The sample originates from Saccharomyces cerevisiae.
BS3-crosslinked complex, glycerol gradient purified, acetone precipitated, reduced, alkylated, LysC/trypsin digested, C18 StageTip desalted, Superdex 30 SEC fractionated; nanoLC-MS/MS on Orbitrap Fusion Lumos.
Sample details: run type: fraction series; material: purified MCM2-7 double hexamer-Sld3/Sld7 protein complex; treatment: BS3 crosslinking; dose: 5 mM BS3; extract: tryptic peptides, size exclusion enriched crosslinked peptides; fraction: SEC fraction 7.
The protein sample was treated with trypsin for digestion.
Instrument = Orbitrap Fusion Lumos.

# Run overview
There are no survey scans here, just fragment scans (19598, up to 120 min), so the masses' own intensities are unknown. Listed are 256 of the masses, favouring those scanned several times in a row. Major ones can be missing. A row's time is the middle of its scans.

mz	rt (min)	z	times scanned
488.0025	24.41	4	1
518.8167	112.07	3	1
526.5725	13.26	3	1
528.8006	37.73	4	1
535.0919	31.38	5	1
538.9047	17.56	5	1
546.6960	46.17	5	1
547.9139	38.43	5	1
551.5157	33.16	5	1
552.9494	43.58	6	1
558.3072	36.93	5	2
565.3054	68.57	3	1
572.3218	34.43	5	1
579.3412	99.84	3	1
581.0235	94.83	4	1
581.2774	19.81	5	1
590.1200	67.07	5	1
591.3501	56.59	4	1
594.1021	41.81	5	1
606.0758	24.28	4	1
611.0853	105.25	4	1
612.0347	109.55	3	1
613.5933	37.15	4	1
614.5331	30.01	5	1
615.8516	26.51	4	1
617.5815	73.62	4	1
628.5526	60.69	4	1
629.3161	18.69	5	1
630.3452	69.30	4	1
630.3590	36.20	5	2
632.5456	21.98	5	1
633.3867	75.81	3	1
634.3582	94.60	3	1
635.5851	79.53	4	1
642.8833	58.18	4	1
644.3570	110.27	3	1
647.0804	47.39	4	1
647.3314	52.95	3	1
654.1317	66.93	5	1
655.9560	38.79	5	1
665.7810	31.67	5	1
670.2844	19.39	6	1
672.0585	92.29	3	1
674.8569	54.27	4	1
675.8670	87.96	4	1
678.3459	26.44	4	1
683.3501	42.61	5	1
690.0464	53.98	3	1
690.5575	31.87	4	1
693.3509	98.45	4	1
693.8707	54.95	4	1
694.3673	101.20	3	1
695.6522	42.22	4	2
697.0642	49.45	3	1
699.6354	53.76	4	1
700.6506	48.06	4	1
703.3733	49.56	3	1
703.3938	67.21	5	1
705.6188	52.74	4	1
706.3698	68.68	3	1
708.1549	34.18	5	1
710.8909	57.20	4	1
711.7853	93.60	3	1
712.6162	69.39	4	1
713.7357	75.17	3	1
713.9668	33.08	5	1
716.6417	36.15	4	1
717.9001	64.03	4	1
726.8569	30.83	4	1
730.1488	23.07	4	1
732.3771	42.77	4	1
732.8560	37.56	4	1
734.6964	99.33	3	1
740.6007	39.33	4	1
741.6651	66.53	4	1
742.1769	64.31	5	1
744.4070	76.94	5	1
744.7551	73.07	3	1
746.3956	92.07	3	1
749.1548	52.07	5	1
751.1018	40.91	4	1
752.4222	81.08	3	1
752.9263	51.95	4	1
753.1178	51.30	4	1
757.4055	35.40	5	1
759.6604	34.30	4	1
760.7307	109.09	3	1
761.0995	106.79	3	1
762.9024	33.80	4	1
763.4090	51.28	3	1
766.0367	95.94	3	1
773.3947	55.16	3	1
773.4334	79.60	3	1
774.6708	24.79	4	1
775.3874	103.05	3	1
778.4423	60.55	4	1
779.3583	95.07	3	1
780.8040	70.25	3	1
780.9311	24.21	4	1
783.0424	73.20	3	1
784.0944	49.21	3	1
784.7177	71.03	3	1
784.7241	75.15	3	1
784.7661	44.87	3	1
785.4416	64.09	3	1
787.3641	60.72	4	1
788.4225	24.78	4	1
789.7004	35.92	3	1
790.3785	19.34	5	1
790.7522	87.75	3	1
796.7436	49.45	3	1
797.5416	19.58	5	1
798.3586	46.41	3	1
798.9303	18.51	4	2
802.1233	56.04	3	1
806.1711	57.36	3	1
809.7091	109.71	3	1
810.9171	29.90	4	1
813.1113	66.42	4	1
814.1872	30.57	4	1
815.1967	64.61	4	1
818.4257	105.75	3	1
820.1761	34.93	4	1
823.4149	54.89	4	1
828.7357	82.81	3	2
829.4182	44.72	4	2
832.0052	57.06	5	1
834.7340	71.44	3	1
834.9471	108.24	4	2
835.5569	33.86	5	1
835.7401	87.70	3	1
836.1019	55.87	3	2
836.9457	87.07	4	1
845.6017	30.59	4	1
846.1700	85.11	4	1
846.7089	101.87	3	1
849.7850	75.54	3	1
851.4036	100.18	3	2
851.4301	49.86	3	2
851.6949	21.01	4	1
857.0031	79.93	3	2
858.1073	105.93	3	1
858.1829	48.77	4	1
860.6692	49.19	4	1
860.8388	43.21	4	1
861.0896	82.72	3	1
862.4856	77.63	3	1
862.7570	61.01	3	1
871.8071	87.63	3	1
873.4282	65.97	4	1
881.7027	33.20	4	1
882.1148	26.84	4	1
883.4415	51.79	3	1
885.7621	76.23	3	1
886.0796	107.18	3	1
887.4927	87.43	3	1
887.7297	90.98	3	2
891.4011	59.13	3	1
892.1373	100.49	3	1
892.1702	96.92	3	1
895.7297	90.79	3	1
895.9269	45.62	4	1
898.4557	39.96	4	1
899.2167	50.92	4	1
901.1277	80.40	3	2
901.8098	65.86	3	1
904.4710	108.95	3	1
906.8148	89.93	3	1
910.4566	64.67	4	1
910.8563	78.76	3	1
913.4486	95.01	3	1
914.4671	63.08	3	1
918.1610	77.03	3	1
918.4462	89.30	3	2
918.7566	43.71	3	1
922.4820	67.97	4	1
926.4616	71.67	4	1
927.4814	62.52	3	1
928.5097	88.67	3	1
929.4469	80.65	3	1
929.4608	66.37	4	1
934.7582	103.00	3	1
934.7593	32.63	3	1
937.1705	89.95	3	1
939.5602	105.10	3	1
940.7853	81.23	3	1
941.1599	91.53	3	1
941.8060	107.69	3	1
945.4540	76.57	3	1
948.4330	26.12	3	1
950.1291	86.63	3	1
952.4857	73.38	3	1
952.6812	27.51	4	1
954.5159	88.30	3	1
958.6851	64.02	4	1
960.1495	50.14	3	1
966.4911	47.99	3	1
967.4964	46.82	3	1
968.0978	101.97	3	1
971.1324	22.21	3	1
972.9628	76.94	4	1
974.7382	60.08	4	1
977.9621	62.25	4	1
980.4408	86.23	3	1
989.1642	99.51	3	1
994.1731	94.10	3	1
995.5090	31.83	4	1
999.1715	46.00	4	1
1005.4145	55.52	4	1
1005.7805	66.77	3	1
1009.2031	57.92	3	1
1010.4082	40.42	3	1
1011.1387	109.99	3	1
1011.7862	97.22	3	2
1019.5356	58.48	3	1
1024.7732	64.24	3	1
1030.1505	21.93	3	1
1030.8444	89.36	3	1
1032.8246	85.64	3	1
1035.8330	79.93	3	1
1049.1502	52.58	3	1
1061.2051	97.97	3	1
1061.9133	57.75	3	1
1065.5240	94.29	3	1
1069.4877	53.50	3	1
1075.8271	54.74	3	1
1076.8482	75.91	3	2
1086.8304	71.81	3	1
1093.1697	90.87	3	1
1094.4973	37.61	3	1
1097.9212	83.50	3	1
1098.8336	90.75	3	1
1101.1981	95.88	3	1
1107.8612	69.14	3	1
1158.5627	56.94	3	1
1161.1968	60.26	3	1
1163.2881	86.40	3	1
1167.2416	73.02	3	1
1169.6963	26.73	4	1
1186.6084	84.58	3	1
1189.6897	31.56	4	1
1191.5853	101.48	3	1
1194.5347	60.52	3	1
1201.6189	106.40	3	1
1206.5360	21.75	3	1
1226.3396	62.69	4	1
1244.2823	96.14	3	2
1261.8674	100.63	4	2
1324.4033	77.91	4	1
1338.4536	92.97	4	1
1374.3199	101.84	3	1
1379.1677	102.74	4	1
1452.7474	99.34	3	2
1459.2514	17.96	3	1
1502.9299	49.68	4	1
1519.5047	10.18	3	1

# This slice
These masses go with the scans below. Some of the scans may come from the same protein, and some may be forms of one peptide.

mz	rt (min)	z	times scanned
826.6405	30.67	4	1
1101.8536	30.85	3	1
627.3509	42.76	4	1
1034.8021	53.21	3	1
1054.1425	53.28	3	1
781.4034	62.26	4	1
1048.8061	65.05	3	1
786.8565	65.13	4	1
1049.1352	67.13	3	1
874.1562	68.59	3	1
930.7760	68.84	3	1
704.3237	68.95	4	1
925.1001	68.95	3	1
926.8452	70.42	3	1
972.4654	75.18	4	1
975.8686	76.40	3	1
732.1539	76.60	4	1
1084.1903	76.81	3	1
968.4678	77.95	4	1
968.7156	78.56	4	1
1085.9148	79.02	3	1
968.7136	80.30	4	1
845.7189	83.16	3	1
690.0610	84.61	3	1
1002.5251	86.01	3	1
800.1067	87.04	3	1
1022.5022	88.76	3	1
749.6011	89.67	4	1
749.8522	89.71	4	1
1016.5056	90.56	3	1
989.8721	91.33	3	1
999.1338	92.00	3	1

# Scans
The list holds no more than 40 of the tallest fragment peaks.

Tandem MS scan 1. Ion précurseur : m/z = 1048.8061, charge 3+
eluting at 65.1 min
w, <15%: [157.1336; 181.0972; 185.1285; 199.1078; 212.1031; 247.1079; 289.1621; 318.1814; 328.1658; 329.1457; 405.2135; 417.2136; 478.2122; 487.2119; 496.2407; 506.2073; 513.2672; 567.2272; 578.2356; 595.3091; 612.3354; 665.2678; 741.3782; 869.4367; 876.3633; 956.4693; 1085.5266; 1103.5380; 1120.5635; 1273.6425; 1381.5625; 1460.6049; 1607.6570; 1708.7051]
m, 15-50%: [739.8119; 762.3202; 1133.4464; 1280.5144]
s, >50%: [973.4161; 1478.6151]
Candidates, best first: unidentified

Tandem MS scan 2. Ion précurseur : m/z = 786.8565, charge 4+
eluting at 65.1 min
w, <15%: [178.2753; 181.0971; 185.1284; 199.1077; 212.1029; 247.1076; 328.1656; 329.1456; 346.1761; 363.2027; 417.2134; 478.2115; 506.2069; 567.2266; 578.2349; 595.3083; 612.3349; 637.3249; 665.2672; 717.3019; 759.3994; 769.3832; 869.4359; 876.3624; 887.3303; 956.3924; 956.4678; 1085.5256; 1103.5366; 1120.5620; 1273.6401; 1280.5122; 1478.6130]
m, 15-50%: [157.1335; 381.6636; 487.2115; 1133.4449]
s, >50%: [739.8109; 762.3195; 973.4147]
Candidates, best first: none found

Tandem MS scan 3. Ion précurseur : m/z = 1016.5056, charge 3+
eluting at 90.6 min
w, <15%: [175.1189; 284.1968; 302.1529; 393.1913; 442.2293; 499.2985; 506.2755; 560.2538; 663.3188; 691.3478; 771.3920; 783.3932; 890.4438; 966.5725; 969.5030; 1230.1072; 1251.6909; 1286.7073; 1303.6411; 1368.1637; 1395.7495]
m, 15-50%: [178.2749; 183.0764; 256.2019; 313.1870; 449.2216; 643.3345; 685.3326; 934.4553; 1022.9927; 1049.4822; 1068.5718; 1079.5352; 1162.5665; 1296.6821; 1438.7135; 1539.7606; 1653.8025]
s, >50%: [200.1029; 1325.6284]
Candidates, best first:
- AQIEFMK(ac)IYDLNTIYIDYQHLSMR - 90%
What each peak is: 1325.6284 is y10+; 200.1029 is b2+; 1049.4822 is y8+; 1162.5665 is y9+; 934.4553 is y7+; 1022.9927 is y16++; 1438.7135 is y11+; 643.3345 is y5+; 183.0764 is b2-NH3+; 1653.8025 is y13+; 449.2216 is internal-FMK(ac); 1539.7606 is y12+; 1079.5352 is y17++; 256.2019 is internal-K(ac)I-CO; 313.1870 is b3+; 442.2293 is b4+; 890.4438 is b7+; 1303.6411 is y20++; 393.1913 is y3+; 771.3920 is y6+; 1230.1072 is y19++; 175.1189 is y1+; 506.2755 is y4+; 284.1968 is internal-K(ac)I; 1368.1637 is y21++; 302.1529 is internal-MK(ac); 663.3188 is y10++

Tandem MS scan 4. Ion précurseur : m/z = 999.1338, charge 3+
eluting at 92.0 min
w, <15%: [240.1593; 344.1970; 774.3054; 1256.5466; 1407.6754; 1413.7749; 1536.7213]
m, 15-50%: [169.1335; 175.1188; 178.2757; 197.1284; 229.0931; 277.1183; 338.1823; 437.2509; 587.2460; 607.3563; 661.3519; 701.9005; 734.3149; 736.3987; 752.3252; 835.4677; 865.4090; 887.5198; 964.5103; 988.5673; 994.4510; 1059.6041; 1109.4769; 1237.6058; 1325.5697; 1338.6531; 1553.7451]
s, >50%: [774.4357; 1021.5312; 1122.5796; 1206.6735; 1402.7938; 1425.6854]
Candidates, best first:
- EAFEQFLEDFSVQSTDTGEVEK(ac)VYR - 90%
What each peak is: 1021.5312 is y8+; 1122.5796 is y9+; 1425.6854 is y12+; 1237.6058 is y10+; 736.3987 is y5+; 1338.6531 is y11+; 338.1823 is y2+; 835.4677 is y6+; 607.3563 is y4+; 437.2509 is y3+; 964.5103 is y7+; 752.3252 is b6+; 1553.7451 is y13+; 175.1188 is y1+; 994.4510 is b8+; 865.4090 is b7+; 734.3149 is b6-H2O+; 1109.4769 is b9+; 277.1183 is internal-FE; 1325.5697 is b11-H2O+; 587.2460 is b5-H2O+; 1536.7213 is y13-NH3+; 1407.6754 is y12-H2O+; 1256.5466 is b10+

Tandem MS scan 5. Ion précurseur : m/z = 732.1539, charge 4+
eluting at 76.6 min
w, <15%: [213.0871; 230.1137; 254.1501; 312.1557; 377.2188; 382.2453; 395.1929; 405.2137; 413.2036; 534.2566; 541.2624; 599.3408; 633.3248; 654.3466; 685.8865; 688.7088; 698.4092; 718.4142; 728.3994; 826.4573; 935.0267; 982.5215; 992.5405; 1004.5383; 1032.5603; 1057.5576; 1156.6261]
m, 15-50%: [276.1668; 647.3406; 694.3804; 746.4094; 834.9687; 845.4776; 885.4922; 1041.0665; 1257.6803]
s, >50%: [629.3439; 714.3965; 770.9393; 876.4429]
Candidates, best first:
- FTGVEIVVPDVTQLGLPGVKPSSTLDTR - 99%
What each peak is: 714.3965 is y14++; 629.3439 is y12++; 876.4429 is y8+; 770.9393 is y15++; 1041.0665 is y20++; 276.1668 is y2+; 845.4776 is b8+; 746.4094 is b7+; 694.3804 is y20+++; 1257.6803 is b12+; 885.4922 is y17++; 834.9687 is y16++; 647.3406 is b6+; 213.0871 is internal-PD; 1004.5383 is y9+; 312.1557 is internal-VPD; 826.4573 is y16-NH3++; 541.2624 is internal-PDVTQ; 728.3994 is b7-H2O+; 534.2566 is b5+; 1057.5576 is b10+; 685.8865 is y13++; 382.2453 is internal-PGVK; 377.2188 is a4+; 254.1501 is internal-PGV; 230.1137 is internal-TQ; 405.2137 is b4+; 935.0267 is y18++; 654.3466 is internal-PDVTQL; 1032.5603 is y20-NH3++; 1156.6261 is b11+; 992.5405 is y19++; 413.2036 is internal-PDVT; 718.4142 is a7+

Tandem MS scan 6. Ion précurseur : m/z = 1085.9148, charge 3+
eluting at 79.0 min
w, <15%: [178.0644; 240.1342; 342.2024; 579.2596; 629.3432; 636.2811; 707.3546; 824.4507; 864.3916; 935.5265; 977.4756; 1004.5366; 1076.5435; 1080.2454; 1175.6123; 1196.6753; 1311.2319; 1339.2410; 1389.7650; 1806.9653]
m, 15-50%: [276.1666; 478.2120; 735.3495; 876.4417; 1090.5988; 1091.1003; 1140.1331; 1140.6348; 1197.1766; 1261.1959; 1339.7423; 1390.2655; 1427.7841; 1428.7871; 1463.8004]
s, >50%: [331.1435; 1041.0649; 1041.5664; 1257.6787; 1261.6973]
Candidates, best first:
- C(cam)K(ac)FTGVEIVVPDVTQLGLPGVKPSSTLDTR - 35%
What each peak is: 1041.5664 is y20++ isotope; 1257.6787 is y12+; 331.1435 is b2+; 1041.0649 is y20++; 1091.1003 is y21++ isotope; 1140.6348 is y22++ isotope; 478.2120 is b3+; 276.1666 is y2+; 1339.7423 is y26++ isotope; 1197.1766 is y23++ isotope; 876.4417 is y8+; 1090.5988 is y21++; 1261.1959 is y24++; 1140.1331 is y22++; 1428.7871 is y14+ isotope; 1427.7841 is y14+; 735.3495 is b6+; 1004.5366 is y9+; 1196.6753 is y23++; 864.3916 is b7+; 579.2596 is b4+; 1339.2410 is y26++; 977.4756 is b8+; 1389.7650 is y27++; 629.3432 is y12++; 1076.5435 is b9+; 707.3546 is a6+; 1080.2454 is p-NH3+++; 1175.6123 is b10+; 636.2811 is b5+; 342.2024 is internal-VEI

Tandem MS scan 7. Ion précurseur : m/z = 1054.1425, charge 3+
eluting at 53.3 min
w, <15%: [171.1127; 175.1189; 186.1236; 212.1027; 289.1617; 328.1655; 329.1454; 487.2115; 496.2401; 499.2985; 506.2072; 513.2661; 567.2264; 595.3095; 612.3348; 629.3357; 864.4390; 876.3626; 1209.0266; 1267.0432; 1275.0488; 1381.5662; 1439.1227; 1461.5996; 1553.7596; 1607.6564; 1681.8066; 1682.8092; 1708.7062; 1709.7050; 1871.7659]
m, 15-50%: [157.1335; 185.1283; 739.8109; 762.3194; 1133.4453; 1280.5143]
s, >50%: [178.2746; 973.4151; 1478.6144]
Candidates, best first:
- AIVDNVEQSFK(cm)YTEPTFC(cam)PNPSC(cam)ENR - 70%
What each peak is: 973.4151 is y8+; 1478.6144 is y12+; 1133.4453 is y9+; 762.3194 is y6+; 739.8109 is y12++; 157.1335 is a2+; 185.1283 is b2+; 1280.5143 is y10+; 612.3348 is b6+; 1607.6564 is y13+; 1709.7050 is y14+ isotope; 487.2115 is y8++; 329.1454 is internal-VDN; 212.1027 is internal-PN; 567.2264 is y9++; 513.2661 is b5+; 175.1189 is y1+; 496.2401 is b5-NH3+; 289.1617 is y2+; 595.3095 is b6-NH3+; 1708.7062 is y14+; 1553.7596 is b13+; 876.3626 is y7+; 506.2072 is internal-PTFC(cam); 1381.5662 is y11+; 1871.7659 is y15+; 1275.0488 is y20++; 1461.5996 is y12-NH3+

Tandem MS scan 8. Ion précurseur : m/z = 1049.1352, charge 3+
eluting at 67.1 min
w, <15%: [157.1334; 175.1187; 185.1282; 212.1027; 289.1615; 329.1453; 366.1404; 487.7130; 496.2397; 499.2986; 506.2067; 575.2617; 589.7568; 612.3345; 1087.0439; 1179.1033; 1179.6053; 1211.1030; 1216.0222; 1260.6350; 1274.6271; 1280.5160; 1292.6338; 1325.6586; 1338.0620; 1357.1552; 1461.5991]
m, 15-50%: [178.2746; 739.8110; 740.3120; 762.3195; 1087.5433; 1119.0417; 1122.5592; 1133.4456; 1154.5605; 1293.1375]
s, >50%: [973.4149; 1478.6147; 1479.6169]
Candidates, best first:
- AIVDNVEQ(deam)SFK(ac)YTEPTFC(cam)PNPSC(cam)ENR - 70%
- AIVDN(deam)VEQSFK(ac)YTEPTFC(cam)PNPSC(cam)ENR - 15%
What each peak is for the leading candidate: 973.4149 is y8+; 1478.6147 is y12+; 1479.6169 is y12+ isotope; 762.3195 is y6+; 1133.4456 is y9+; 740.3120 is y12++ isotope; 739.8110 is y12++; 1280.5160 is y10+; 612.3345 is b6+; 157.1334 is a2+; 329.1453 is internal-VDN; 1274.6271 is b11+; 185.1282 is b2+; 506.2067 is internal-PTFC(cam); 1461.5991 is y12-NH3+; 175.1187 is y1+; 496.2397 is b5-NH3+; 289.1615 is y2+; 212.1027 is internal-PN

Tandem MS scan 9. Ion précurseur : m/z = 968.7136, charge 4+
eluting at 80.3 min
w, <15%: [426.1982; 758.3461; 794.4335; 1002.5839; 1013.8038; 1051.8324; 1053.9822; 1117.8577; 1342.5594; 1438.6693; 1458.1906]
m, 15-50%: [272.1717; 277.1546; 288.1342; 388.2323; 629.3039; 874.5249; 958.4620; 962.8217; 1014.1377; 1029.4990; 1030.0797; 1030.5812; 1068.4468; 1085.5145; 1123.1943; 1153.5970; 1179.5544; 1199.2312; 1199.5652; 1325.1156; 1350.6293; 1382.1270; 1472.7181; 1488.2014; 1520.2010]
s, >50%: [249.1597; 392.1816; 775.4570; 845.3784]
Candidates, best first:
- IYDLNTIYIDYQHLSMREN(deam)GALAM(ox)AISEQYYR - 55%
- IYDLNTIYIDYQHLSM(ox)REN(deam)GALAMAISEQYYR - 30%
What each peak is for the leading candidate: 249.1597 is a2+; 392.1816 is b3+; 845.3784 is y6+; 1199.5652 is y30+++ isotope; 1520.2010 is y25++; 958.4620 is y7+; 1014.1377 is y25+++ isotope; 1029.4990 is y8+; 1488.2014 is y25-CH4SO++; 277.1546 is b2+; 1382.1270 is y23++; 1123.1943 is y28+++; 1199.2312 is y30+++; 629.3039 is y4+; 1053.9822 is y18++; 1438.6693 is y24++; 1013.8038 is y25+++; 758.3461 is y5+

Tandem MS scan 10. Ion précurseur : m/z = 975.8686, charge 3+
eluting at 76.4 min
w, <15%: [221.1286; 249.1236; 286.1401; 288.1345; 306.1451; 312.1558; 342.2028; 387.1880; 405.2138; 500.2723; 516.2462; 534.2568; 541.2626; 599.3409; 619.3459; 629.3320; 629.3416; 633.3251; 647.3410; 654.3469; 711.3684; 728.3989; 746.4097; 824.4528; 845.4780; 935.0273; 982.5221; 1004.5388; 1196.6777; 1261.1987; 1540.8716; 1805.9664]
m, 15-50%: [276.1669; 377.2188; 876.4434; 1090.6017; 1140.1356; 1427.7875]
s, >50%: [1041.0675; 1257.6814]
Same neutral mass as scan 5, in a different charge state and at about the same time. Shared peaks include scan 5's b8+, b12+, y2+, y8+, y9+, y12++, y18++ and y20++.
Candidates, best first:
- FTGVEIVVPDVTQLGLPGVKPSSTLDTR - 99%
What each peak is: 1041.0675 is y20++; 1257.6814 is b12+; 1090.6017 is y21++; 1140.1356 is y22++; 276.1669 is y2+; 876.4434 is y8+; 1427.7875 is y14+; 377.2188 is a4+; 1261.1987 is y24++; 288.1345 is b3-H2O+; 1196.6777 is y23++; 746.4097 is b7+; 534.2568 is b5+; 647.3410 is b6+; 1004.5388 is y9+; 405.2138 is b4+; 249.1236 is b2+; 387.1880 is internal-TGVE; 728.3989 is b7-H2O+; 935.0273 is y18++; 845.4780 is b8+; 619.3459 is a6+; 342.2028 is internal-VEI; 654.3469 is internal-PDVTQL; 541.2626 is internal-PDVTQ; 516.2462 is b5-H2O+; 1540.8716 is y15+; 221.1286 is a2+; 629.3320 is b6-H2O+; 306.1451 is b3+; 312.1558 is internal-VPD; 629.3416 is y12++; 286.1401 is internal-GVE; 1805.9664 is b18-NH3+

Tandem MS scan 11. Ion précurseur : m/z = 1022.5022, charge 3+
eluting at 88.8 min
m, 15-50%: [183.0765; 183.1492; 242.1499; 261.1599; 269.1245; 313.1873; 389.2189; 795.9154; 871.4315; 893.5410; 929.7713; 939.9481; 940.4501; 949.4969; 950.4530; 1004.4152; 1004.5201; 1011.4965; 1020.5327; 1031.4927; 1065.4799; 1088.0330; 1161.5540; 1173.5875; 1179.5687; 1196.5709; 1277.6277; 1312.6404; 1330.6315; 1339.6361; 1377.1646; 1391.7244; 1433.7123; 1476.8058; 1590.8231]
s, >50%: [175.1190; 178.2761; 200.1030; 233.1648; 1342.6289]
Candidates, best first:
- AQIEFMK(ac)IYDLN(deam)TIYIDYQHLSM(ox)R with an M+1 precursor - 75%
What each peak is: 200.1030 is b2+; 175.1190 is y1+; 1277.6277 is y10-CH4SO+; 183.0765 is b2-NH3+; 1031.4927 is y16++; 1088.0330 is y17++; 313.1873 is b3+; 1065.4799 is y8+; 950.4530 is y7+

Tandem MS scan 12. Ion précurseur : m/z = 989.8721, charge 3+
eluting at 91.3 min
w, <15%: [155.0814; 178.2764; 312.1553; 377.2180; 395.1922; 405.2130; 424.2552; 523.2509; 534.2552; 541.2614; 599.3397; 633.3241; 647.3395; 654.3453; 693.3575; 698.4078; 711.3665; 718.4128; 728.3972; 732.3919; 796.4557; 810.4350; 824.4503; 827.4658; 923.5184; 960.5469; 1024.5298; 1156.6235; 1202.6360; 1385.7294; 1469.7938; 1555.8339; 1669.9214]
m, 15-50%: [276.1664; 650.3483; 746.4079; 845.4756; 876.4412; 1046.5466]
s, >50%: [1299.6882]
Compared with scan 5, this peptide measures about 42.01 Da heavier. The peaks in common include scan 5's b4+, b5+, b6+, b7+, b8+, b11+, y2+ and y8+. Moved by the same mass, divided by the ion's charge: scan 5's y9+ to 1046.5466, y12++ to 650.3483.
Candidates, best first:
- FTGVEIVVPDVTQLGLPGVK(ac)PSSTLDTR - 90%
What each peak is: 1299.6882 is y12+; 650.3483 is y12++; 876.4412 is y8+; 845.4756 is b8+; 276.1664 is y2+; 1046.5466 is y9+; 746.4079 is b7+; 424.2552 is internal-PGVK(ac); 1469.7938 is y14+; 1202.6360 is y11+; 647.3395 is b6+; 541.2614 is internal-PDVTQ; 654.3453 is internal-PDVTQL; 728.3972 is b7-H2O+; 827.4658 is b8-H2O+; 377.2180 is a4+; 1385.7294 is b13+; 1156.6235 is b11+; 534.2552 is b5+; 405.2130 is b4+; 312.1553 is internal-VPD; 718.4128 is a7+; 1555.8339 is b15+; 155.0814 is internal-PG

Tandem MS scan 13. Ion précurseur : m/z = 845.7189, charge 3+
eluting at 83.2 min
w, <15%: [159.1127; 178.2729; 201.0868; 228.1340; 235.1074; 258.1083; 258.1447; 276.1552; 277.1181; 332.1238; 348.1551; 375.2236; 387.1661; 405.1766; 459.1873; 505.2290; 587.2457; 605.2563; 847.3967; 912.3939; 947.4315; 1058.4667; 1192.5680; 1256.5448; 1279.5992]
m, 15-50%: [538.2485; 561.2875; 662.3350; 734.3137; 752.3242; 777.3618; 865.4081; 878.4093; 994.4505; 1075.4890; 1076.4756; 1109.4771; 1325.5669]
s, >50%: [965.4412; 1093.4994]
Relative to scan 4, the neutral mass is about 460.24 Da lighter. The peaks in common include scan 4's b6+, b7+, b8+, b9+ and b10+. Moved by the same mass: that scan's y5+ to 276.1552 (y2+ here), y6+ to 375.2236 (y3+ here), y8+ to 561.2875 (y5+ here), y9+ to 662.3350 (y6+ here), y10+ to 777.3618 (y7+ here).
Candidates, best first:
- EAFEQFLEDFSVQSTDTGEVEK - 99%
What each peak is: 965.4412 is y9+; 1093.4994 is y10+; 1076.4756 is y10-NH3+; 878.4093 is y8+; 662.3350 is y6+; 777.3618 is y7+; 1109.4771 is b9+; 752.3242 is b6+; 538.2485 is y10-H2O++; 865.4081 is b7+; 1075.4890 is y10-H2O+; 734.3137 is b6-H2O+; 994.4505 is b8+; 561.2875 is y5+; 1325.5669 is b11-H2O+; 1279.5992 is y12+; 1192.5680 is y11+; 277.1181 is internal-FE; 375.2236 is y3+; 605.2563 is b5+; 405.1766 is internal-FEQ; 587.2457 is b5-H2O+; 276.1552 is y2+; 459.1873 is b4-H2O+; 847.3967 is b7-H2O+; 348.1551 is b3+; 1256.5448 is b10+; 201.0868 is b2+; 258.1447 is y2-H2O+; 505.2290 is internal-FLED; 947.4315 is y9-H2O+; 235.1074 is internal-FS; 228.1340 is internal-VQ; 258.1083 is internal-EQ; 387.1661 is internal-FEQ-H2O

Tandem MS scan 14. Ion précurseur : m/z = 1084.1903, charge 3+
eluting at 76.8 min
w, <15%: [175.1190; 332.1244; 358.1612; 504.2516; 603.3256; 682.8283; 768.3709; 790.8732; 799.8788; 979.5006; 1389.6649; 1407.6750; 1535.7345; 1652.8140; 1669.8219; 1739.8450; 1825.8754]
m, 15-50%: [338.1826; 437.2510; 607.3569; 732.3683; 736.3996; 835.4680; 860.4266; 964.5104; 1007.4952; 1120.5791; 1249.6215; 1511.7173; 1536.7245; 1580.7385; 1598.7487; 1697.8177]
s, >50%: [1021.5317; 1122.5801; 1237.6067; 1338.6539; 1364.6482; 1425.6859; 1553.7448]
Relative to scan 4, this peptide measures about 255.17 Da heavier. The peaks in common include scan 4's y6+, y7+, y8+, y9+, y10+, y11+, y12+ and y13+. Shifted by that mass: that scan's b6+ to 1007.4952 (b8+ here), b7+ to 1120.5791 (b9+ here), b8+ to 1249.6215 (b10+ here), b9+ to 1364.6482 (b11+ here), b10+ to 1511.7173 (b12+ here).
Candidates, best first:
- VREAFEQFLEDFSVQSTDTGEVEK(ac)VYR - 90%
What each peak is: 1425.6859 is y12+; 1021.5317 is y8+; 1122.5801 is y9+; 1237.6067 is y10+; 1364.6482 is b11+; 1338.6539 is y11+; 1553.7448 is y13+; 1007.4952 is b8+; 1120.5791 is b9+; 835.4680 is y6+; 1249.6215 is b10+; 860.4266 is b7+; 736.3996 is y5+; 1697.8177 is b14+; 338.1826 is y2+; 1536.7245 is y13-NH3+; 607.3569 is y4+; 1511.7173 is b12+; 437.2510 is y3+; 964.5104 is y7+; 1598.7487 is b13+; 732.3683 is b6+; 1580.7385 is b13-H2O+; 790.8732 is b13-H2O++; 1669.8219 is a14+; 682.8283 is b11++; 768.3709 is y13-H2O++; 1535.7345 is y13-H2O+; 1652.8140 is y14+; 175.1190 is y1+; 1739.8450 is y15+; 1825.8754 is b15+; 979.5006 is a8+; 603.3256 is b5+; 504.2516 is b8++; 799.8788 is b13++; 358.1612 is internal-LED

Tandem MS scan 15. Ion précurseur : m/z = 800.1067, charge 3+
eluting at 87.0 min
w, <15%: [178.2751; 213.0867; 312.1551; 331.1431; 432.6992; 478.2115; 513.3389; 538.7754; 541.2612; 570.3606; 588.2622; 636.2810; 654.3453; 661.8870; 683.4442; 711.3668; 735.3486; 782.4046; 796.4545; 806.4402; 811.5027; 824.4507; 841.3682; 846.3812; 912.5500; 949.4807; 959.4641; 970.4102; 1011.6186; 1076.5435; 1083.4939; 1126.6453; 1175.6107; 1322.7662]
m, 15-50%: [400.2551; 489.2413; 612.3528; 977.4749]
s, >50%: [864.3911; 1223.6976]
Candidates, best first:
- (ac)-C(cam)KFTGVEIVVPDVTQLGLPGVK - 70%
- C(cam)K(ac)FTGVEIVVPDVTQLGLPGVK - 30%
What each peak is for the leading candidate: 1223.6976 is y12+; 864.3911 is b7+; 977.4749 is b8+; 612.3528 is y12++; 400.2551 is y4+; 489.2413 is b8++; 570.3606 is y6+; 912.5500 is y9+; 538.7754 is b9++; 1076.5435 is b9+; 432.6992 is b7++; 735.3486 is b6+; 1322.7662 is y13+; 683.4442 is y7+; 1175.6107 is b10+; 312.1551 is internal-VPD; 213.0867 is internal-PD; 959.4641 is b8-H2O+; 1011.6186 is y10+; 636.2810 is b5+; 1126.6453 is y11+; 661.8870 is y13++; 846.3812 is b7-H2O+; 654.3453 is internal-PDVTQL; 513.3389 is y5+; 478.2115 is b3+; 811.5027 is y8+; 541.2612 is internal-PDVTQ; 331.1431 is b2+; 949.4807 is a8+

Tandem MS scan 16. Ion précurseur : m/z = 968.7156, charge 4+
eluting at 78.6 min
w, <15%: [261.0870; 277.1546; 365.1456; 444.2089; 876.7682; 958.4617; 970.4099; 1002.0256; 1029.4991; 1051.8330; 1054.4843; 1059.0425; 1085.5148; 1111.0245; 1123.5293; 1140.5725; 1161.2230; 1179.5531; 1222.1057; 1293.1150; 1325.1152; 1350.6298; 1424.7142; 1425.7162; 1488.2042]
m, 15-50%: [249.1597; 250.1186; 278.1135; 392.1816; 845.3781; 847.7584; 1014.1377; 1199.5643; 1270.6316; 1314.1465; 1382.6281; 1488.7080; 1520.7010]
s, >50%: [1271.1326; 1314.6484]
Candidates, best first:
- IYDLNTIYIDYQHLSMREN(deam)GALAM(ox)AISEQYYR - 25%
- IYDLNTIYIDYQHLSMRENGALAM(ox)AISEQYYR with an M+1 precursor - 20%
What each peak is for the leading candidate: 392.1816 is b3+; 249.1597 is a2+; 845.3781 is y6+; 1488.7080 is y13+; 277.1546 is b2+; 1029.4991 is y8+; 958.4617 is y7+; 1425.7162 is y13-CH4SO+ isotope; 1424.7142 is y13-CH4SO+; 444.2089 is internal-DLNT

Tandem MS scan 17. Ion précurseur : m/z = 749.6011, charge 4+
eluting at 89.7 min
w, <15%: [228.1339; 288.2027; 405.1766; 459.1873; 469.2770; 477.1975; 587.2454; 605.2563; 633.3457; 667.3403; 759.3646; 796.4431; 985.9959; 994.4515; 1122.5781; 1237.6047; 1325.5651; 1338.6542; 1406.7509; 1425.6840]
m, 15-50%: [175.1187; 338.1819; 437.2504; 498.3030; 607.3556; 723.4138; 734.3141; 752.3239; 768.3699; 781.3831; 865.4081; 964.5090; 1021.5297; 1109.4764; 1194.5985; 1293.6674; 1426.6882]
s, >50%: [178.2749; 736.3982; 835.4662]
Same neutral mass as scan 4, in a different charge state, but 2 min earlier. The peaks in common include that scan's y5+, y6+, y7+, y8+, y9+, y10+, y11+ and y12+.
Candidates, best first:
- EAFEQFLEDFSVQSTDTGEVEK(ac)VYR - 90%
What each peak is: 736.3982 is y5+; 835.4662 is y6+; 338.1819 is y2+; 607.3556 is y4+; 1021.5297 is y8+; 752.3239 is b6+; 437.2504 is y3+; 175.1187 is y1+; 1109.4764 is b9+; 865.4081 is b7+; 734.3141 is b6-H2O+; 768.3699 is y13-H2O++; 964.5090 is y7+; 1426.6882 is y12+ isotope; 1425.6840 is y12+; 1237.6047 is y10+; 994.4515 is b8+; 1122.5781 is y9+; 1325.5651 is b11-H2O+; 228.1339 is internal-VQ; 459.1873 is b4-H2O+; 605.2563 is b5+; 587.2454 is b5-H2O+; 477.1975 is b4+; 1338.6542 is y11+; 405.1766 is internal-FEQ

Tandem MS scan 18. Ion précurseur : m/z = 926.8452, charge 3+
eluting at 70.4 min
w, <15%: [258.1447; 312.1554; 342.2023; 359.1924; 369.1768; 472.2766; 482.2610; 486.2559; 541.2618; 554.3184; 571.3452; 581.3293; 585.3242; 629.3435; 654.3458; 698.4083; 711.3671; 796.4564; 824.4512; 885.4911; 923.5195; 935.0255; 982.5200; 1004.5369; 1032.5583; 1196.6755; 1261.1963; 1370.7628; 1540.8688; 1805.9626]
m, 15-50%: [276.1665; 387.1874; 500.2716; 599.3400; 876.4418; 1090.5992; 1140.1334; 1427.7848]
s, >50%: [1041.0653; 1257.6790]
Compared with scan 10, the neutral mass is about 147.07 Da lighter. Shared peaks include that scan's y14+, y15+, y18++, y20++, y21++, y22++, y23++ and y24++. Moved by the same mass: that scan's b4+ to 258.1447 (b3+ here), b5+ to 387.1874 (b4+ here), b6+ to 500.2716 (b5+ here), b7+ to 599.3400 (b6+ here), b8+ to 698.4083 (b7+ here).
Candidates, best first:
- TGVEIVVPDVTQLGLPGVKPSSTLDTR - 99%
What each peak is: 1041.0653 is y20++; 1257.6790 is y12+; 1090.5992 is y21++; 1140.1334 is y22++; 387.1874 is b4+; 276.1665 is y2+; 599.3400 is b6+; 500.2716 is b5+; 1427.7848 is y14+; 876.4418 is y8+; 258.1447 is b3+; 698.4083 is b7+; 472.2766 is a5+; 1196.6755 is y23++; 1004.5369 is y9+; 482.2610 is b5-H2O+; 486.2559 is internal-PSSTL; 581.3293 is b6-H2O+; 935.0255 is y18++; 342.2023 is internal-VEI; 571.3452 is a6+; 1540.8688 is y15+; 369.1768 is b4-H2O+; 654.3458 is internal-PDVTQL; 885.4911 is y17++; 1261.1963 is y24++; 541.2618 is internal-PDVTQ; 1032.5583 is y20-NH3++; 1370.7628 is y13+; 312.1554 is internal-VPD; 629.3435 is y12++; 359.1924 is a4+

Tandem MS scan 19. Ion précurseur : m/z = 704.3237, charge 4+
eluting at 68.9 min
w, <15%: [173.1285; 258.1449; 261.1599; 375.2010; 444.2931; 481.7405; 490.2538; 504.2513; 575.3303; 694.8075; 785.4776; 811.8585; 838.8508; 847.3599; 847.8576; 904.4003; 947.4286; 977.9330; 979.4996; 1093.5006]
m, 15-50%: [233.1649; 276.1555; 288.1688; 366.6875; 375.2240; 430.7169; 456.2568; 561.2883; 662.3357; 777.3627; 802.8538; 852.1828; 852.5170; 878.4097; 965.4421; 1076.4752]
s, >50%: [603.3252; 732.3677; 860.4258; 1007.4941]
Against scan 13, the neutral mass is about 279.13 Da heavier. The peaks in common include scan 13's y2+, y3+, y5+, y6+, y7+, y8+, y9+ and y10+.
Candidates, best first:
- VREAFEQFLEDFSVQSTDTGEVEK with an aluminium ion in place of three protons (+23.958 Da); the site is not settled - 90%
What each peak is: 860.4258 is b7+; 732.3677 is b6+; 603.3252 is b5+; 1007.4941 is b8+; 965.4421 is y9+; 662.3357 is y6+; 777.3627 is y7+; 233.1649 is internal-FL-CO; 456.2568 is b4+; 375.2240 is y3+; 561.2883 is y5+; 878.4097 is y8+; 802.8538 is b13-H2O++; 430.7169 is b7++; 276.1555 is y2+; 366.6875 is b6++; 1076.4752 is y10-NH3+; 904.4003 is y16++; 504.2513 is b8++; 811.8585 is b13++; 258.1449 is y2-H2O+; 979.4996 is a8+; 575.3303 is a5+; 947.4286 is y9-H2O+; 977.9330 is y17++; 847.8576 is y15++; 261.1599 is internal-FL; 838.8508 is y15-H2O++; 1093.5006 is y10+; 694.8075 is b11++

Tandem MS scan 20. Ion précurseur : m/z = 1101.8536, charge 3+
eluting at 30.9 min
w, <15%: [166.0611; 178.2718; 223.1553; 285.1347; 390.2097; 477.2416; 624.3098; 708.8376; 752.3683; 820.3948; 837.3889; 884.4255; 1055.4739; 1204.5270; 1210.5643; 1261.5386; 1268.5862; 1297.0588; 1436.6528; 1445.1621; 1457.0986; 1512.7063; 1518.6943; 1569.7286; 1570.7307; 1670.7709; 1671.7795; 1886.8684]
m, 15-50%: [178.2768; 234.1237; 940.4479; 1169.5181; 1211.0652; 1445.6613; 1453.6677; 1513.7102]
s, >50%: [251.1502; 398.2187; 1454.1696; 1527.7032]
Candidates, best first:
- LHFPSSSQPHVSNSQTGPFVNDSTQFSSQR - 90%
What each peak is: 251.1502 is b2+; 398.2187 is b3+; 1211.0652 is y22++ isotope; 1169.5181 is y10+; 1445.6613 is y27-NH3++ isotope; 1453.6677 is y27++; 940.4479 is y8+; 1513.7102 is y13+ isotope; 1268.5862 is y11+; 1445.1621 is y27-NH3++; 1570.7307 is y14+ isotope; 1210.5643 is y22++; 1512.7063 is y13+; 1055.4739 is y9+; 1569.7286 is y14+; 223.1553 is a2+; 1671.7795 is y15+ isotope; 624.3098 is y5+; 477.2416 is y4+; 884.4255 is b8+; 1518.6943 is y28-NH3++; 390.2097 is y3+; 752.3683 is y6+; 285.1347 is internal-HF; 1670.7709 is y15+

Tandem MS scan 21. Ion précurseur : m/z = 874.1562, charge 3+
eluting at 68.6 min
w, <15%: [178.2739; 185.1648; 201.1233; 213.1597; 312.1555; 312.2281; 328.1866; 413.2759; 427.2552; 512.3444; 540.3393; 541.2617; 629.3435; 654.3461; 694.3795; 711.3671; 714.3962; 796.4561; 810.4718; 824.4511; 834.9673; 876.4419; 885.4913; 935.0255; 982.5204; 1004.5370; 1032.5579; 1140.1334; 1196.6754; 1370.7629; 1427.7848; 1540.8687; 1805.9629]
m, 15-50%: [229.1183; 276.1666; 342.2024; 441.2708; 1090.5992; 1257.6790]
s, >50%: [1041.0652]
Relative to scan 18, this peptide measures about 158.07 Da lighter. Recurring here: that scan's y14+, y15+, y17++, y18++, y20++, y21++, y22++ and y23++. Shifted by that mass: scan 18's b4+ to 229.1183 (b2+ here), b5+ to 342.2024 (b3+ here), b6+ to 441.2708 (b4+ here), b7+ to 540.3393 (b5+ here).
Candidates, best first:
- VEIVVPDVTQLGLPGVKPSSTLDTR - 99%
What each peak is: 1041.0652 is y20++; 1257.6790 is y12+; 342.2024 is b3+; 441.2708 is b4+; 229.1183 is b2+; 1090.5992 is y21++; 276.1666 is y2+; 876.4419 is y8+; 1427.7848 is y14+; 1140.1334 is y22++; 413.2759 is a4+; 540.3393 is b5+; 885.4913 is y17++; 201.1233 is a2+; 1004.5370 is y9+; 935.0255 is y18++; 1196.6754 is y23++; 213.1597 is internal-IV; 1540.8687 is y15+; 629.3435 is y12++; 1032.5579 is y20-NH3++; 654.3461 is internal-PDVTQL; 714.3962 is y14++; 541.2617 is internal-PDVTQ; 312.1555 is internal-VPD; 1370.7629 is y13+; 834.9673 is y16++; 185.1648 is internal-IV-CO; 512.3444 is a5+; 312.2281 is internal-IVV

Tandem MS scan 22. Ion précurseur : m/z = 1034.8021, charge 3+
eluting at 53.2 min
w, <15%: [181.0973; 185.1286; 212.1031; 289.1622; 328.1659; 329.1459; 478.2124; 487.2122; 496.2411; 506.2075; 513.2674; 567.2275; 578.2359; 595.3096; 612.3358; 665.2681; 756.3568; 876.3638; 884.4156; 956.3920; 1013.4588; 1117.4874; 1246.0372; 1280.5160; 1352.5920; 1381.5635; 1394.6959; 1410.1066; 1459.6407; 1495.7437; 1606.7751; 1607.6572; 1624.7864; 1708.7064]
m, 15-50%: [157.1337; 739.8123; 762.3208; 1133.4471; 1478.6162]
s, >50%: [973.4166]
Candidates, best first:
- AIVDNVEQSFKYTEPTFC(cam)PNPSC(cam)ENR - 99%
What each peak is: 973.4166 is y8+; 762.3208 is y6+; 1478.6162 is y12+; 1133.4471 is y9+; 739.8123 is y12++; 157.1337 is a2+; 1624.7864 is b14+; 1280.5160 is y10+; 185.1286 is b2+; 487.2122 is y8++; 1246.0372 is y20++; 612.3358 is b6+; 567.2275 is y9++; 1410.1066 is y23++; 876.3638 is y7+; 595.3096 is b6-NH3+; 329.1459 is internal-VDN; 506.2075 is internal-PTFC(cam); 1381.5635 is y11+; 1459.6407 is y24++; 496.2411 is b5-NH3+; 513.2674 is b5+; 1607.6572 is y13+; 289.1622 is y2+; 212.1031 is internal-PN; 665.2681 is y5+; 1394.6959 is b12+; 578.2359 is y4+; 1117.4874 is y18++; 1352.5920 is y22++; 1708.7064 is y14+; 956.3920 is y8-NH3+; 1495.7437 is b13+; 1606.7751 is b14-H2O+

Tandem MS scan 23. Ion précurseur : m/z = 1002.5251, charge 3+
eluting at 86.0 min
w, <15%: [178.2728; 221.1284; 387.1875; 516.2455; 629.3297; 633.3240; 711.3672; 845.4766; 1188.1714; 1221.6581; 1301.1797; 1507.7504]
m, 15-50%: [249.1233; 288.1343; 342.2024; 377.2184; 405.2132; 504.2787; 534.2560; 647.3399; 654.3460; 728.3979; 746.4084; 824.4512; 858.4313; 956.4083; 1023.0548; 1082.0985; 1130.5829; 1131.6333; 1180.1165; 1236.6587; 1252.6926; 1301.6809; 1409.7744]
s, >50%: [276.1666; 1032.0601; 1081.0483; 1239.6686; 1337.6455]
Candidates, best first:
- FTGVEIVVPDVTQLGLPGVKPS(ph)STLDTR - 40%
- FTGVEIVVPDVTQLGLPGVKPSS(ph)TLDTR - 35%
- FTGVEIVVPDVTQLGLPGVKPSST(ph)LDTR - 10%
What each peak is for the leading candidate: 1081.0483 is y20++; 1032.0601 is y20-H3PO4++; 1239.6686 is b12-H2O+; 276.1666 is y2+; 1337.6455 is y12+; 1130.5829 is y21++; 377.2184 is a4+; 288.1343 is b3-H2O+; 956.4083 is y8+; 1180.1165 is y22++; 534.2560 is b5+; 746.4084 is b7+; 647.3399 is b6+; 858.4313 is y8-H3PO4+; 1301.6809 is y24++ isotope; 504.2787 is y4+; 249.1233 is b2+; 1236.6587 is y23++; 728.3979 is b7-H2O+; 405.2132 is b4+; 1409.7744 is y14-H3PO4+; 342.2024 is internal-VEI; 654.3460 is internal-PDVTQL; 1507.7504 is y14+; 387.1875 is internal-TGVE; 221.1284 is a2+; 1301.1797 is y24++; 629.3297 is b6-H2O+; 845.4766 is b8+; 516.2455 is b5-H2O+

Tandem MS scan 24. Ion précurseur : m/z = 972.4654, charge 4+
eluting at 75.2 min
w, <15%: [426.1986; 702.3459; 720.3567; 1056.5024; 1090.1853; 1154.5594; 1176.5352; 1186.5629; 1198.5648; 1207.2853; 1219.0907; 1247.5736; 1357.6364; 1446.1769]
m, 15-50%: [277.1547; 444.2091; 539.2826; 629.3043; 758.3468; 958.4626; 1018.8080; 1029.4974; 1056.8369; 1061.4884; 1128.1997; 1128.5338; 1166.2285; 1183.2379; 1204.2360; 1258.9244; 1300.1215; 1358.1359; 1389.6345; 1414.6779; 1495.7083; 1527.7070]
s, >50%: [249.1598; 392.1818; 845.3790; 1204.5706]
Candidates, best first:
- IYDLNTIYIDYQHLSM(ox)RENGALAM(ox)AISEQYYR - 99%
What each peak is: 249.1598 is a2+; 392.1818 is b3+; 845.3790 is y6+; 1204.5706 is y30+++ isotope; 1128.5338 is y28+++ isotope; 1029.4974 is y8+; 277.1547 is b2+; 958.4626 is y7+; 1056.8369 is y26+++ isotope; 1527.7070 is y25++; 1495.7083 is y25-CH4SO++; 1204.2360 is y30+++; 1358.1359 is y23-CH4SO++ isotope; 1414.6779 is y12-NH3+; 1389.6345 is y23++; 1018.8080 is y25+++; 1061.4884 is y18++; 444.2091 is internal-DLNT; 1128.1997 is y28+++; 758.3468 is y5+; 629.3043 is y4+; 1154.5594 is y20-CH4SO++; 1247.5736 is y10+; 1186.5629 is y20++; 1357.6364 is y23-CH4SO++; 702.3459 is b6-H2O+; 1176.5352 is y9+; 1446.1769 is y24++; 720.3567 is b6+; 1090.1853 is y27+++; 1056.5024 is y26+++

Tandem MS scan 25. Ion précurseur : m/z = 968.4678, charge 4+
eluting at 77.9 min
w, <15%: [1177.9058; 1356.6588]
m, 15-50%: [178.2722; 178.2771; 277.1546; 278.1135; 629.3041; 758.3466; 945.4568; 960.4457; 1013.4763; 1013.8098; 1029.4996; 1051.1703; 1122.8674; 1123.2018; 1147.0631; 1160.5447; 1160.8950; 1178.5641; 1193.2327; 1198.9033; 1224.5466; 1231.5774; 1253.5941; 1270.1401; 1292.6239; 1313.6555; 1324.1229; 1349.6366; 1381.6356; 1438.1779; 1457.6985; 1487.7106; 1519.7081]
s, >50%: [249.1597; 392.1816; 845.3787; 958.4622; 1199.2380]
Against scan 24, this peptide measures about 15.99 Da lighter. The peaks in common include that scan's b2+, b3+, y4+, y5+, y6+, y7+ and y8+. Shifted by that mass, divided by the ion's charge: that scan's y9+ to 1160.5447, y10+ to 1231.5774, y20++ to 1178.5641, y23++ to 1381.6356, y24++ to 1438.1779.
Candidates, best first:
- IYDLNTIYIDYQHLSM(ox)RENGALAMAISEQYYR - 98%
What each peak is: 249.1597 is a2+; 392.1816 is b3+; 845.3787 is y6+; 1199.2380 is y30+++ isotope; 958.4622 is y7+; 1029.4996 is y8+; 1123.2018 is y28+++ isotope; 1519.7081 is y25++; 1013.8098 is y25+++ isotope; 1160.5447 is y9+; 277.1546 is b2+; 1487.7106 is y25-CH4SO++; 1178.5641 is y20++; 1381.6356 is y23++; 1231.5774 is y10+; 629.3041 is y4+; 758.3466 is y5+; 1438.1779 is y24++; 1349.6366 is y23-CH4SO++; 1198.9033 is y30+++; 1051.1703 is y26+++; 1324.1229 is y22++; 1013.4763 is y25+++; 1122.8674 is y28+++

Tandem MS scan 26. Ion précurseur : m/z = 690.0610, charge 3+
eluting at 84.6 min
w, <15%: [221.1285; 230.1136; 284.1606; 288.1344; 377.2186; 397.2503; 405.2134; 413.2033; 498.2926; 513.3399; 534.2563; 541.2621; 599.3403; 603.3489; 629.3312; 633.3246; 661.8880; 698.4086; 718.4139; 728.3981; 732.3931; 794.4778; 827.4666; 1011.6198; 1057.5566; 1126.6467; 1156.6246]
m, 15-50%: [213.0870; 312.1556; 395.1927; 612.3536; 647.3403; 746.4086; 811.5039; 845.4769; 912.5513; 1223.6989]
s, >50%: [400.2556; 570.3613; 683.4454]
Against scan 10, the neutral mass is about 857.42 Da lighter. The peaks in common include that scan's b4+, b5+, b6+, b7+ and b8+. Shifted by that mass, divided by the ion's charge: that scan's y14+ to 570.3613 (y6+ here), y15+ to 683.4454 (y7+ here), y20++ to 612.3536 (y12++ here), y21++ to 661.8880 (y13++ here).
Candidates, best first:
- FTGVEIVVPDVTQLGLPGVK - 99%
What each peak is: 570.3613 is y6+; 400.2556 is y4+; 683.4454 is y7+; 746.4086 is b7+; 1223.6989 is y12+; 612.3536 is y12++; 845.4769 is b8+; 912.5513 is y9+; 811.5039 is y8+; 647.3403 is b6+; 213.0870 is internal-PD; 312.1556 is internal-VPD; 728.3981 is b7-H2O+; 827.4666 is b8-H2O+; 541.2621 is internal-PDVTQ; 1057.5566 is b10+; 794.4778 is y8-NH3+; 534.2563 is b5+; 513.3399 is y5+; 377.2186 is a4+; 230.1136 is internal-TQ; 413.2033 is internal-PDVT; 1126.6467 is y11+; 661.8880 is y13++; 603.3489 is y12-H2O++; 1011.6198 is y10+; 718.4139 is a7+; 1156.6246 is b11+; 629.3312 is b6-H2O+; 405.2134 is b4+; 221.1285 is a2+; 288.1344 is b3-H2O+

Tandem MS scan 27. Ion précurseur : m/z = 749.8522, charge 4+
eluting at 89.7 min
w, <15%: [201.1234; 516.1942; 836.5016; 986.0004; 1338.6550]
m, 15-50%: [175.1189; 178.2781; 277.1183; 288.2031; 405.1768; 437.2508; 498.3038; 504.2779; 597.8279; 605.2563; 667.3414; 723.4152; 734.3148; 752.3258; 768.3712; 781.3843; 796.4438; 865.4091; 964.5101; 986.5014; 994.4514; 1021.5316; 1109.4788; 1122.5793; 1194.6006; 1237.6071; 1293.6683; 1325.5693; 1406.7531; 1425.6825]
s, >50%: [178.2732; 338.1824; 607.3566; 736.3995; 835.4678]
Candidates, best first:
- EAFEQFLEDFSVQSTDTGEVEK(ac)VYR with an M+1 precursor - 99%
What each peak is: 736.3995 is y5+; 835.4678 is y6+; 607.3566 is y4+; 338.1824 is y2+; 1021.5316 is y8+; 175.1189 is y1+; 437.2508 is y3+; 1109.4788 is b9+; 752.3258 is b6+; 768.3712 is y13-H2O++; 1237.6071 is y10+; 1425.6825 is y12+; 734.3148 is b6-H2O+; 865.4091 is b7+; 964.5101 is y7+; 1122.5793 is y9+; 277.1183 is internal-FE; 605.2563 is b5+; 994.4514 is b8+; 1325.5693 is b11-H2O+; 405.1768 is internal-FEQ; 1338.6550 is y11+

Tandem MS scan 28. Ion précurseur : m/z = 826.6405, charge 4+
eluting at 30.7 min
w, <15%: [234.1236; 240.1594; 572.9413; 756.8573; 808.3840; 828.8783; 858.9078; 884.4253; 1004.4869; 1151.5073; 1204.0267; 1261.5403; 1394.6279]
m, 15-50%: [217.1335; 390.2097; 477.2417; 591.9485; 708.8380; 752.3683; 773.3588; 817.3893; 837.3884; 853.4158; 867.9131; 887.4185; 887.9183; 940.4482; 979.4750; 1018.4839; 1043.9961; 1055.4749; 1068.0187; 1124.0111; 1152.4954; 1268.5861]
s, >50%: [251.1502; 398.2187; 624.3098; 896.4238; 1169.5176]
The same neutral mass as scan 20, in a different charge state and at about the same time. The peaks in common include that scan's y3+, y4+, y5+, y6+, y8+, y9+, y10+ and y11+.
Candidates, best first:
- LHFPSSSQPHVSNSQTGPFVNDSTQFSSQR - 99%
What each peak is: 1169.5176 is y10+; 896.4238 is b17++; 398.2187 is b3+; 251.1502 is b2+; 624.3098 is y5+; 940.4482 is y8+; 1055.4749 is y9+; 477.2417 is y4+; 1018.4839 is b19++; 853.4158 is y7+; 752.3683 is y6+; 887.9183 is b17-NH3++; 1268.5861 is y11+; 817.3893 is b15++; 887.4185 is b17-H2O++; 867.9131 is b16++; 390.2097 is y3+; 1152.4954 is y10-NH3+; 1068.0187 is b20++; 756.8573 is y13++; 1151.5073 is y10-H2O+; 858.9078 is b16-H2O++; 808.3840 is b15-H2O++; 884.4253 is b8+

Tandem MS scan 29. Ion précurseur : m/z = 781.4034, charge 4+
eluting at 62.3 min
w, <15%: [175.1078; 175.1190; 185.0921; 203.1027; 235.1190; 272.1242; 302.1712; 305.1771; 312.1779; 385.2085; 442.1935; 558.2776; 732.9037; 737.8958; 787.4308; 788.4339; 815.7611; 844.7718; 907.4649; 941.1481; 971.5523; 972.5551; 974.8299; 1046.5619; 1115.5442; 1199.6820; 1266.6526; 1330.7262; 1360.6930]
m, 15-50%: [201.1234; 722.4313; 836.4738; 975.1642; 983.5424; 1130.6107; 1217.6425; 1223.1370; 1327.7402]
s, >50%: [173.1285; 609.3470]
Candidates, best first:
- SITTSTSPEQTERVFQISFFNLPTVHR - 99%
What each peak is: 609.3470 is y5+; 173.1285 is a2+; 1223.1370 is y20++; 836.4738 is y7+; 983.5424 is y8+; 1217.6425 is y10+; 201.1234 is b2+; 1130.6107 is y9+; 975.1642 is y25+++ isotope; 722.4313 is y6+; 815.7611 is y20+++; 302.1712 is b3+; 1266.6526 is y21++; 305.1771 is y5++; 907.4649 is y23+++; 385.2085 is b4-H2O+; 1360.6930 is y23++; 175.1190 is y1+; 1330.7262 is y11+; 203.1027 is internal-TT; 974.8299 is y25+++; 185.0921 is internal-SP; 844.7718 is y21+++; 175.1078 is internal-TT-CO; 312.1779 is y2+; 442.1935 is internal-SPEQ; 941.1481 is y24+++

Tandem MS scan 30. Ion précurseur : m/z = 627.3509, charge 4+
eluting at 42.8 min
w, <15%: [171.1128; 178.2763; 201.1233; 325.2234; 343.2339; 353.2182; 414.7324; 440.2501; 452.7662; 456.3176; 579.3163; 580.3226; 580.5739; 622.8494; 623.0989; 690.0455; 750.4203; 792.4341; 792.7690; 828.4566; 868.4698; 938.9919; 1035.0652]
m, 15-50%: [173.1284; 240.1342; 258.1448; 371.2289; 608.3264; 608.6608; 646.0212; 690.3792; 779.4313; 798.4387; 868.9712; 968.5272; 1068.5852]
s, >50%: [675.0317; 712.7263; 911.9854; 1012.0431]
Candidates, best first:
- IGSLLSISGTVTRTSEVRPELYK - 90%
What each peak is: 675.0317 is y18+++; 712.7263 is y19+++; 911.9854 is y16++; 1012.0431 is y18++; 798.4387 is y22+++; 779.4313 is y21+++; 968.5272 is y17++; 646.0212 is y17+++; 173.1284 is internal-SL-CO; 608.6608 is y16+++ isotope; 240.1342 is b3-H2O+; 258.1448 is b3+; 608.3264 is y16+++; 868.9712 is y15++ isotope; 371.2289 is b4+; 1068.5852 is y19++; 452.7662 is y7++; 868.4698 is y15++; 622.8494 is p-H2O++++; 623.0989 is p-NH3++++; 171.1128 is b2+; 750.4203 is y20+++; 201.1233 is internal-SL; 343.2339 is a4+; 353.2182 is b4-H2O+; 579.3163 is y15+++

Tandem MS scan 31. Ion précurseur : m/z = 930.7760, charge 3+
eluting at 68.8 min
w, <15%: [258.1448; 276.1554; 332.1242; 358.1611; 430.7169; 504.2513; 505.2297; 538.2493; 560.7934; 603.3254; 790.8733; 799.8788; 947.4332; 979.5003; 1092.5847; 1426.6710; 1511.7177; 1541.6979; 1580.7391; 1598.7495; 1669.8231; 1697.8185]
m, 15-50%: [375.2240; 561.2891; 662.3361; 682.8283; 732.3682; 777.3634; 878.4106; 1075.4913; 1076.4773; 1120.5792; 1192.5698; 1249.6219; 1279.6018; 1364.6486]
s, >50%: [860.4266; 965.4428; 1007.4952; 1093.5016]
Relative to scan 19, this peptide measures about 23.96 Da lighter. The peaks in common include scan 19's y2+, y3+, y5+, y6+, y7+, y8+, y9+ and y10+. Shifted by that mass, divided by the ion's charge: that scan's b11++ to 682.8283, b13++ to 799.8788.
Candidates, best first:
- VREAFEQFLEDFSVQSTDTGEVEK - 99%
What each peak is: 965.4428 is y9+; 1093.5016 is y10+; 1007.4952 is b8+; 860.4266 is b7+; 1364.6486 is b11+; 1076.4773 is y10-NH3+; 878.4106 is y8+; 1279.6018 is y12+; 662.3361 is y6+; 1120.5792 is b9+; 1192.5698 is y11+; 1249.6219 is b10+; 777.3634 is y7+; 732.3682 is b6+; 561.2891 is y5+; 1075.4913 is y10-H2O+; 375.2240 is y3+; 682.8283 is b11++; 504.2513 is b8++; 790.8733 is b13-H2O++; 1580.7391 is b13-H2O+; 538.2493 is y10-H2O++; 603.3254 is b5+; 1511.7177 is b12+; 1598.7495 is b13+; 979.5003 is a8+; 276.1554 is y2+; 1697.8185 is b14+; 358.1611 is internal-LED; 1541.6979 is y14+; 1426.6710 is y13+; 430.7169 is b7++; 505.2297 is internal-FLED; 1092.5847 is a9+; 560.7934 is b9++; 258.1448 is y2-H2O+; 947.4332 is y9-H2O+; 799.8788 is b13++; 1669.8231 is a14+

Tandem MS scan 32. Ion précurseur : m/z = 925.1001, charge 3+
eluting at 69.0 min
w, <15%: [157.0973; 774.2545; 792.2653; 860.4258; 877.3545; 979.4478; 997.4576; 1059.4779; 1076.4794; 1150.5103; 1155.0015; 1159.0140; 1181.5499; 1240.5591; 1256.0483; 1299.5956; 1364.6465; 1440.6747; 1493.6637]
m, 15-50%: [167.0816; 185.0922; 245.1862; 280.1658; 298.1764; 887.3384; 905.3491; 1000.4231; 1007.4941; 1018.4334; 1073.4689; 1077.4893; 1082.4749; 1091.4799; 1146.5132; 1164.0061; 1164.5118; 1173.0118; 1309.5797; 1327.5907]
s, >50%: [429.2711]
Candidates, best first: unknown

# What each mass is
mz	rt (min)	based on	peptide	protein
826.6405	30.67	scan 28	LHFPSSSQPHVSNSQTGPFVNDSTQFSSQR	MCM6
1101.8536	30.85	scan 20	LHFPSSSQPHVSNSQTGPFVNDSTQFSSQR	MCM6
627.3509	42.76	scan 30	IGSLLSISGTVTRTSEVRPELYK	MCM6
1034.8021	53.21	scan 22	AIVDNVEQSFKYTEPTFC(cam)PNPSC(cam)ENR	MCM6
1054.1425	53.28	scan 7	AIVDNVEQSFK(cm)YTEPTFC(cam)PNPSC(cam)ENR (uncertain)	MCM6, if the peptide is right
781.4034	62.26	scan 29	SITTSTSPEQTERVFQISFFNLPTVHR	MCM6
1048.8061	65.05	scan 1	unknown	-
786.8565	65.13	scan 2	unknown	-
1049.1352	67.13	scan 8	AIVDNVEQ(deam)SFK(ac)YTEPTFC(cam)PNPSC(cam)ENR (uncertain)	MCM6
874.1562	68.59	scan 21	VEIVVPDVTQLGLPGVKPSSTLDTR	MCM6
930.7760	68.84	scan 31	VREAFEQFLEDFSVQSTDTGEVEK	MCM6
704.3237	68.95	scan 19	VREAFEQFLEDFSVQSTDTGEVEK, carrying an aluminium ion in place of three protons (+23.958 Da) at an undetermined site	MCM6
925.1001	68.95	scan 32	unknown	-
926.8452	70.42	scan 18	TGVEIVVPDVTQLGLPGVKPSSTLDTR	MCM6
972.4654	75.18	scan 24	IYDLNTIYIDYQHLSM(ox)RENGALAM(ox)AISEQYYR	MCM6
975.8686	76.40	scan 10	FTGVEIVVPDVTQLGLPGVKPSSTLDTR	MCM6
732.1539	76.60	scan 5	FTGVEIVVPDVTQLGLPGVKPSSTLDTR	MCM6
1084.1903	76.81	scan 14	VREAFEQFLEDFSVQSTDTGEVEK(ac)VYR	MCM6
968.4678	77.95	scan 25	IYDLNTIYIDYQHLSM(ox)RENGALAMAISEQYYR	MCM6
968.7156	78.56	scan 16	IYDLNTIYIDYQHLSMREN(deam)GALAM(ox)AISEQYYR (only a guess)	MCM6, if the peptide is right
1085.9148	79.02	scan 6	C(cam)K(ac)FTGVEIVVPDVTQLGLPGVKPSSTLDTR (only a guess)	MCM6, if the peptide is right
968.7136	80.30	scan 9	IYDLNTIYIDYQHLSMREN(deam)GALAM(ox)AISEQYYR (site uncertain)	MCM6
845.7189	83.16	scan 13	EAFEQFLEDFSVQSTDTGEVEK	MCM6
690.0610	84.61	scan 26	FTGVEIVVPDVTQLGLPGVK	MCM6
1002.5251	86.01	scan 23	FTGVEIVVPDVTQLGLPGVKPS(ph)STLDTR (site uncertain)	MCM6
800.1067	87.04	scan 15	(ac)-C(cam)KFTGVEIVVPDVTQLGLPGVK (site uncertain)	MCM6
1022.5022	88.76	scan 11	AQIEFMK(ac)IYDLN(deam)TIYIDYQHLSM(ox)R with an M+1 precursor (uncertain)	MCM6, if the peptide is right
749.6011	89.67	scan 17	EAFEQFLEDFSVQSTDTGEVEK(ac)VYR	MCM6
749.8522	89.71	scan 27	EAFEQFLEDFSVQSTDTGEVEK(ac)VYR with an M+1 precursor	MCM6
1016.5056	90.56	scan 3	AQIEFMK(ac)IYDLNTIYIDYQHLSMR	MCM6
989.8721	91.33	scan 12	FTGVEIVVPDVTQLGLPGVK(ac)PSSTLDTR	MCM6
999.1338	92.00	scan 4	EAFEQFLEDFSVQSTDTGEVEK(ac)VYR	MCM6

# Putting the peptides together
- Scans 3, 4, 5, 8, 9, 10, 12, 13, 14, 15, 17, 18, 19, 20, 21, 22, 23, 24, 25, 26, 27, 28, 29, 30 and 31: 15 peptides of DNA replication licensing factor MCM6 (MCM6, P53091). These scans cover residues 43-72, 111-176, 249-275, 284-306, 316-341 and 395-424 of its 1017 residues. Scans 6, 7, 11 and 16 may belong here too.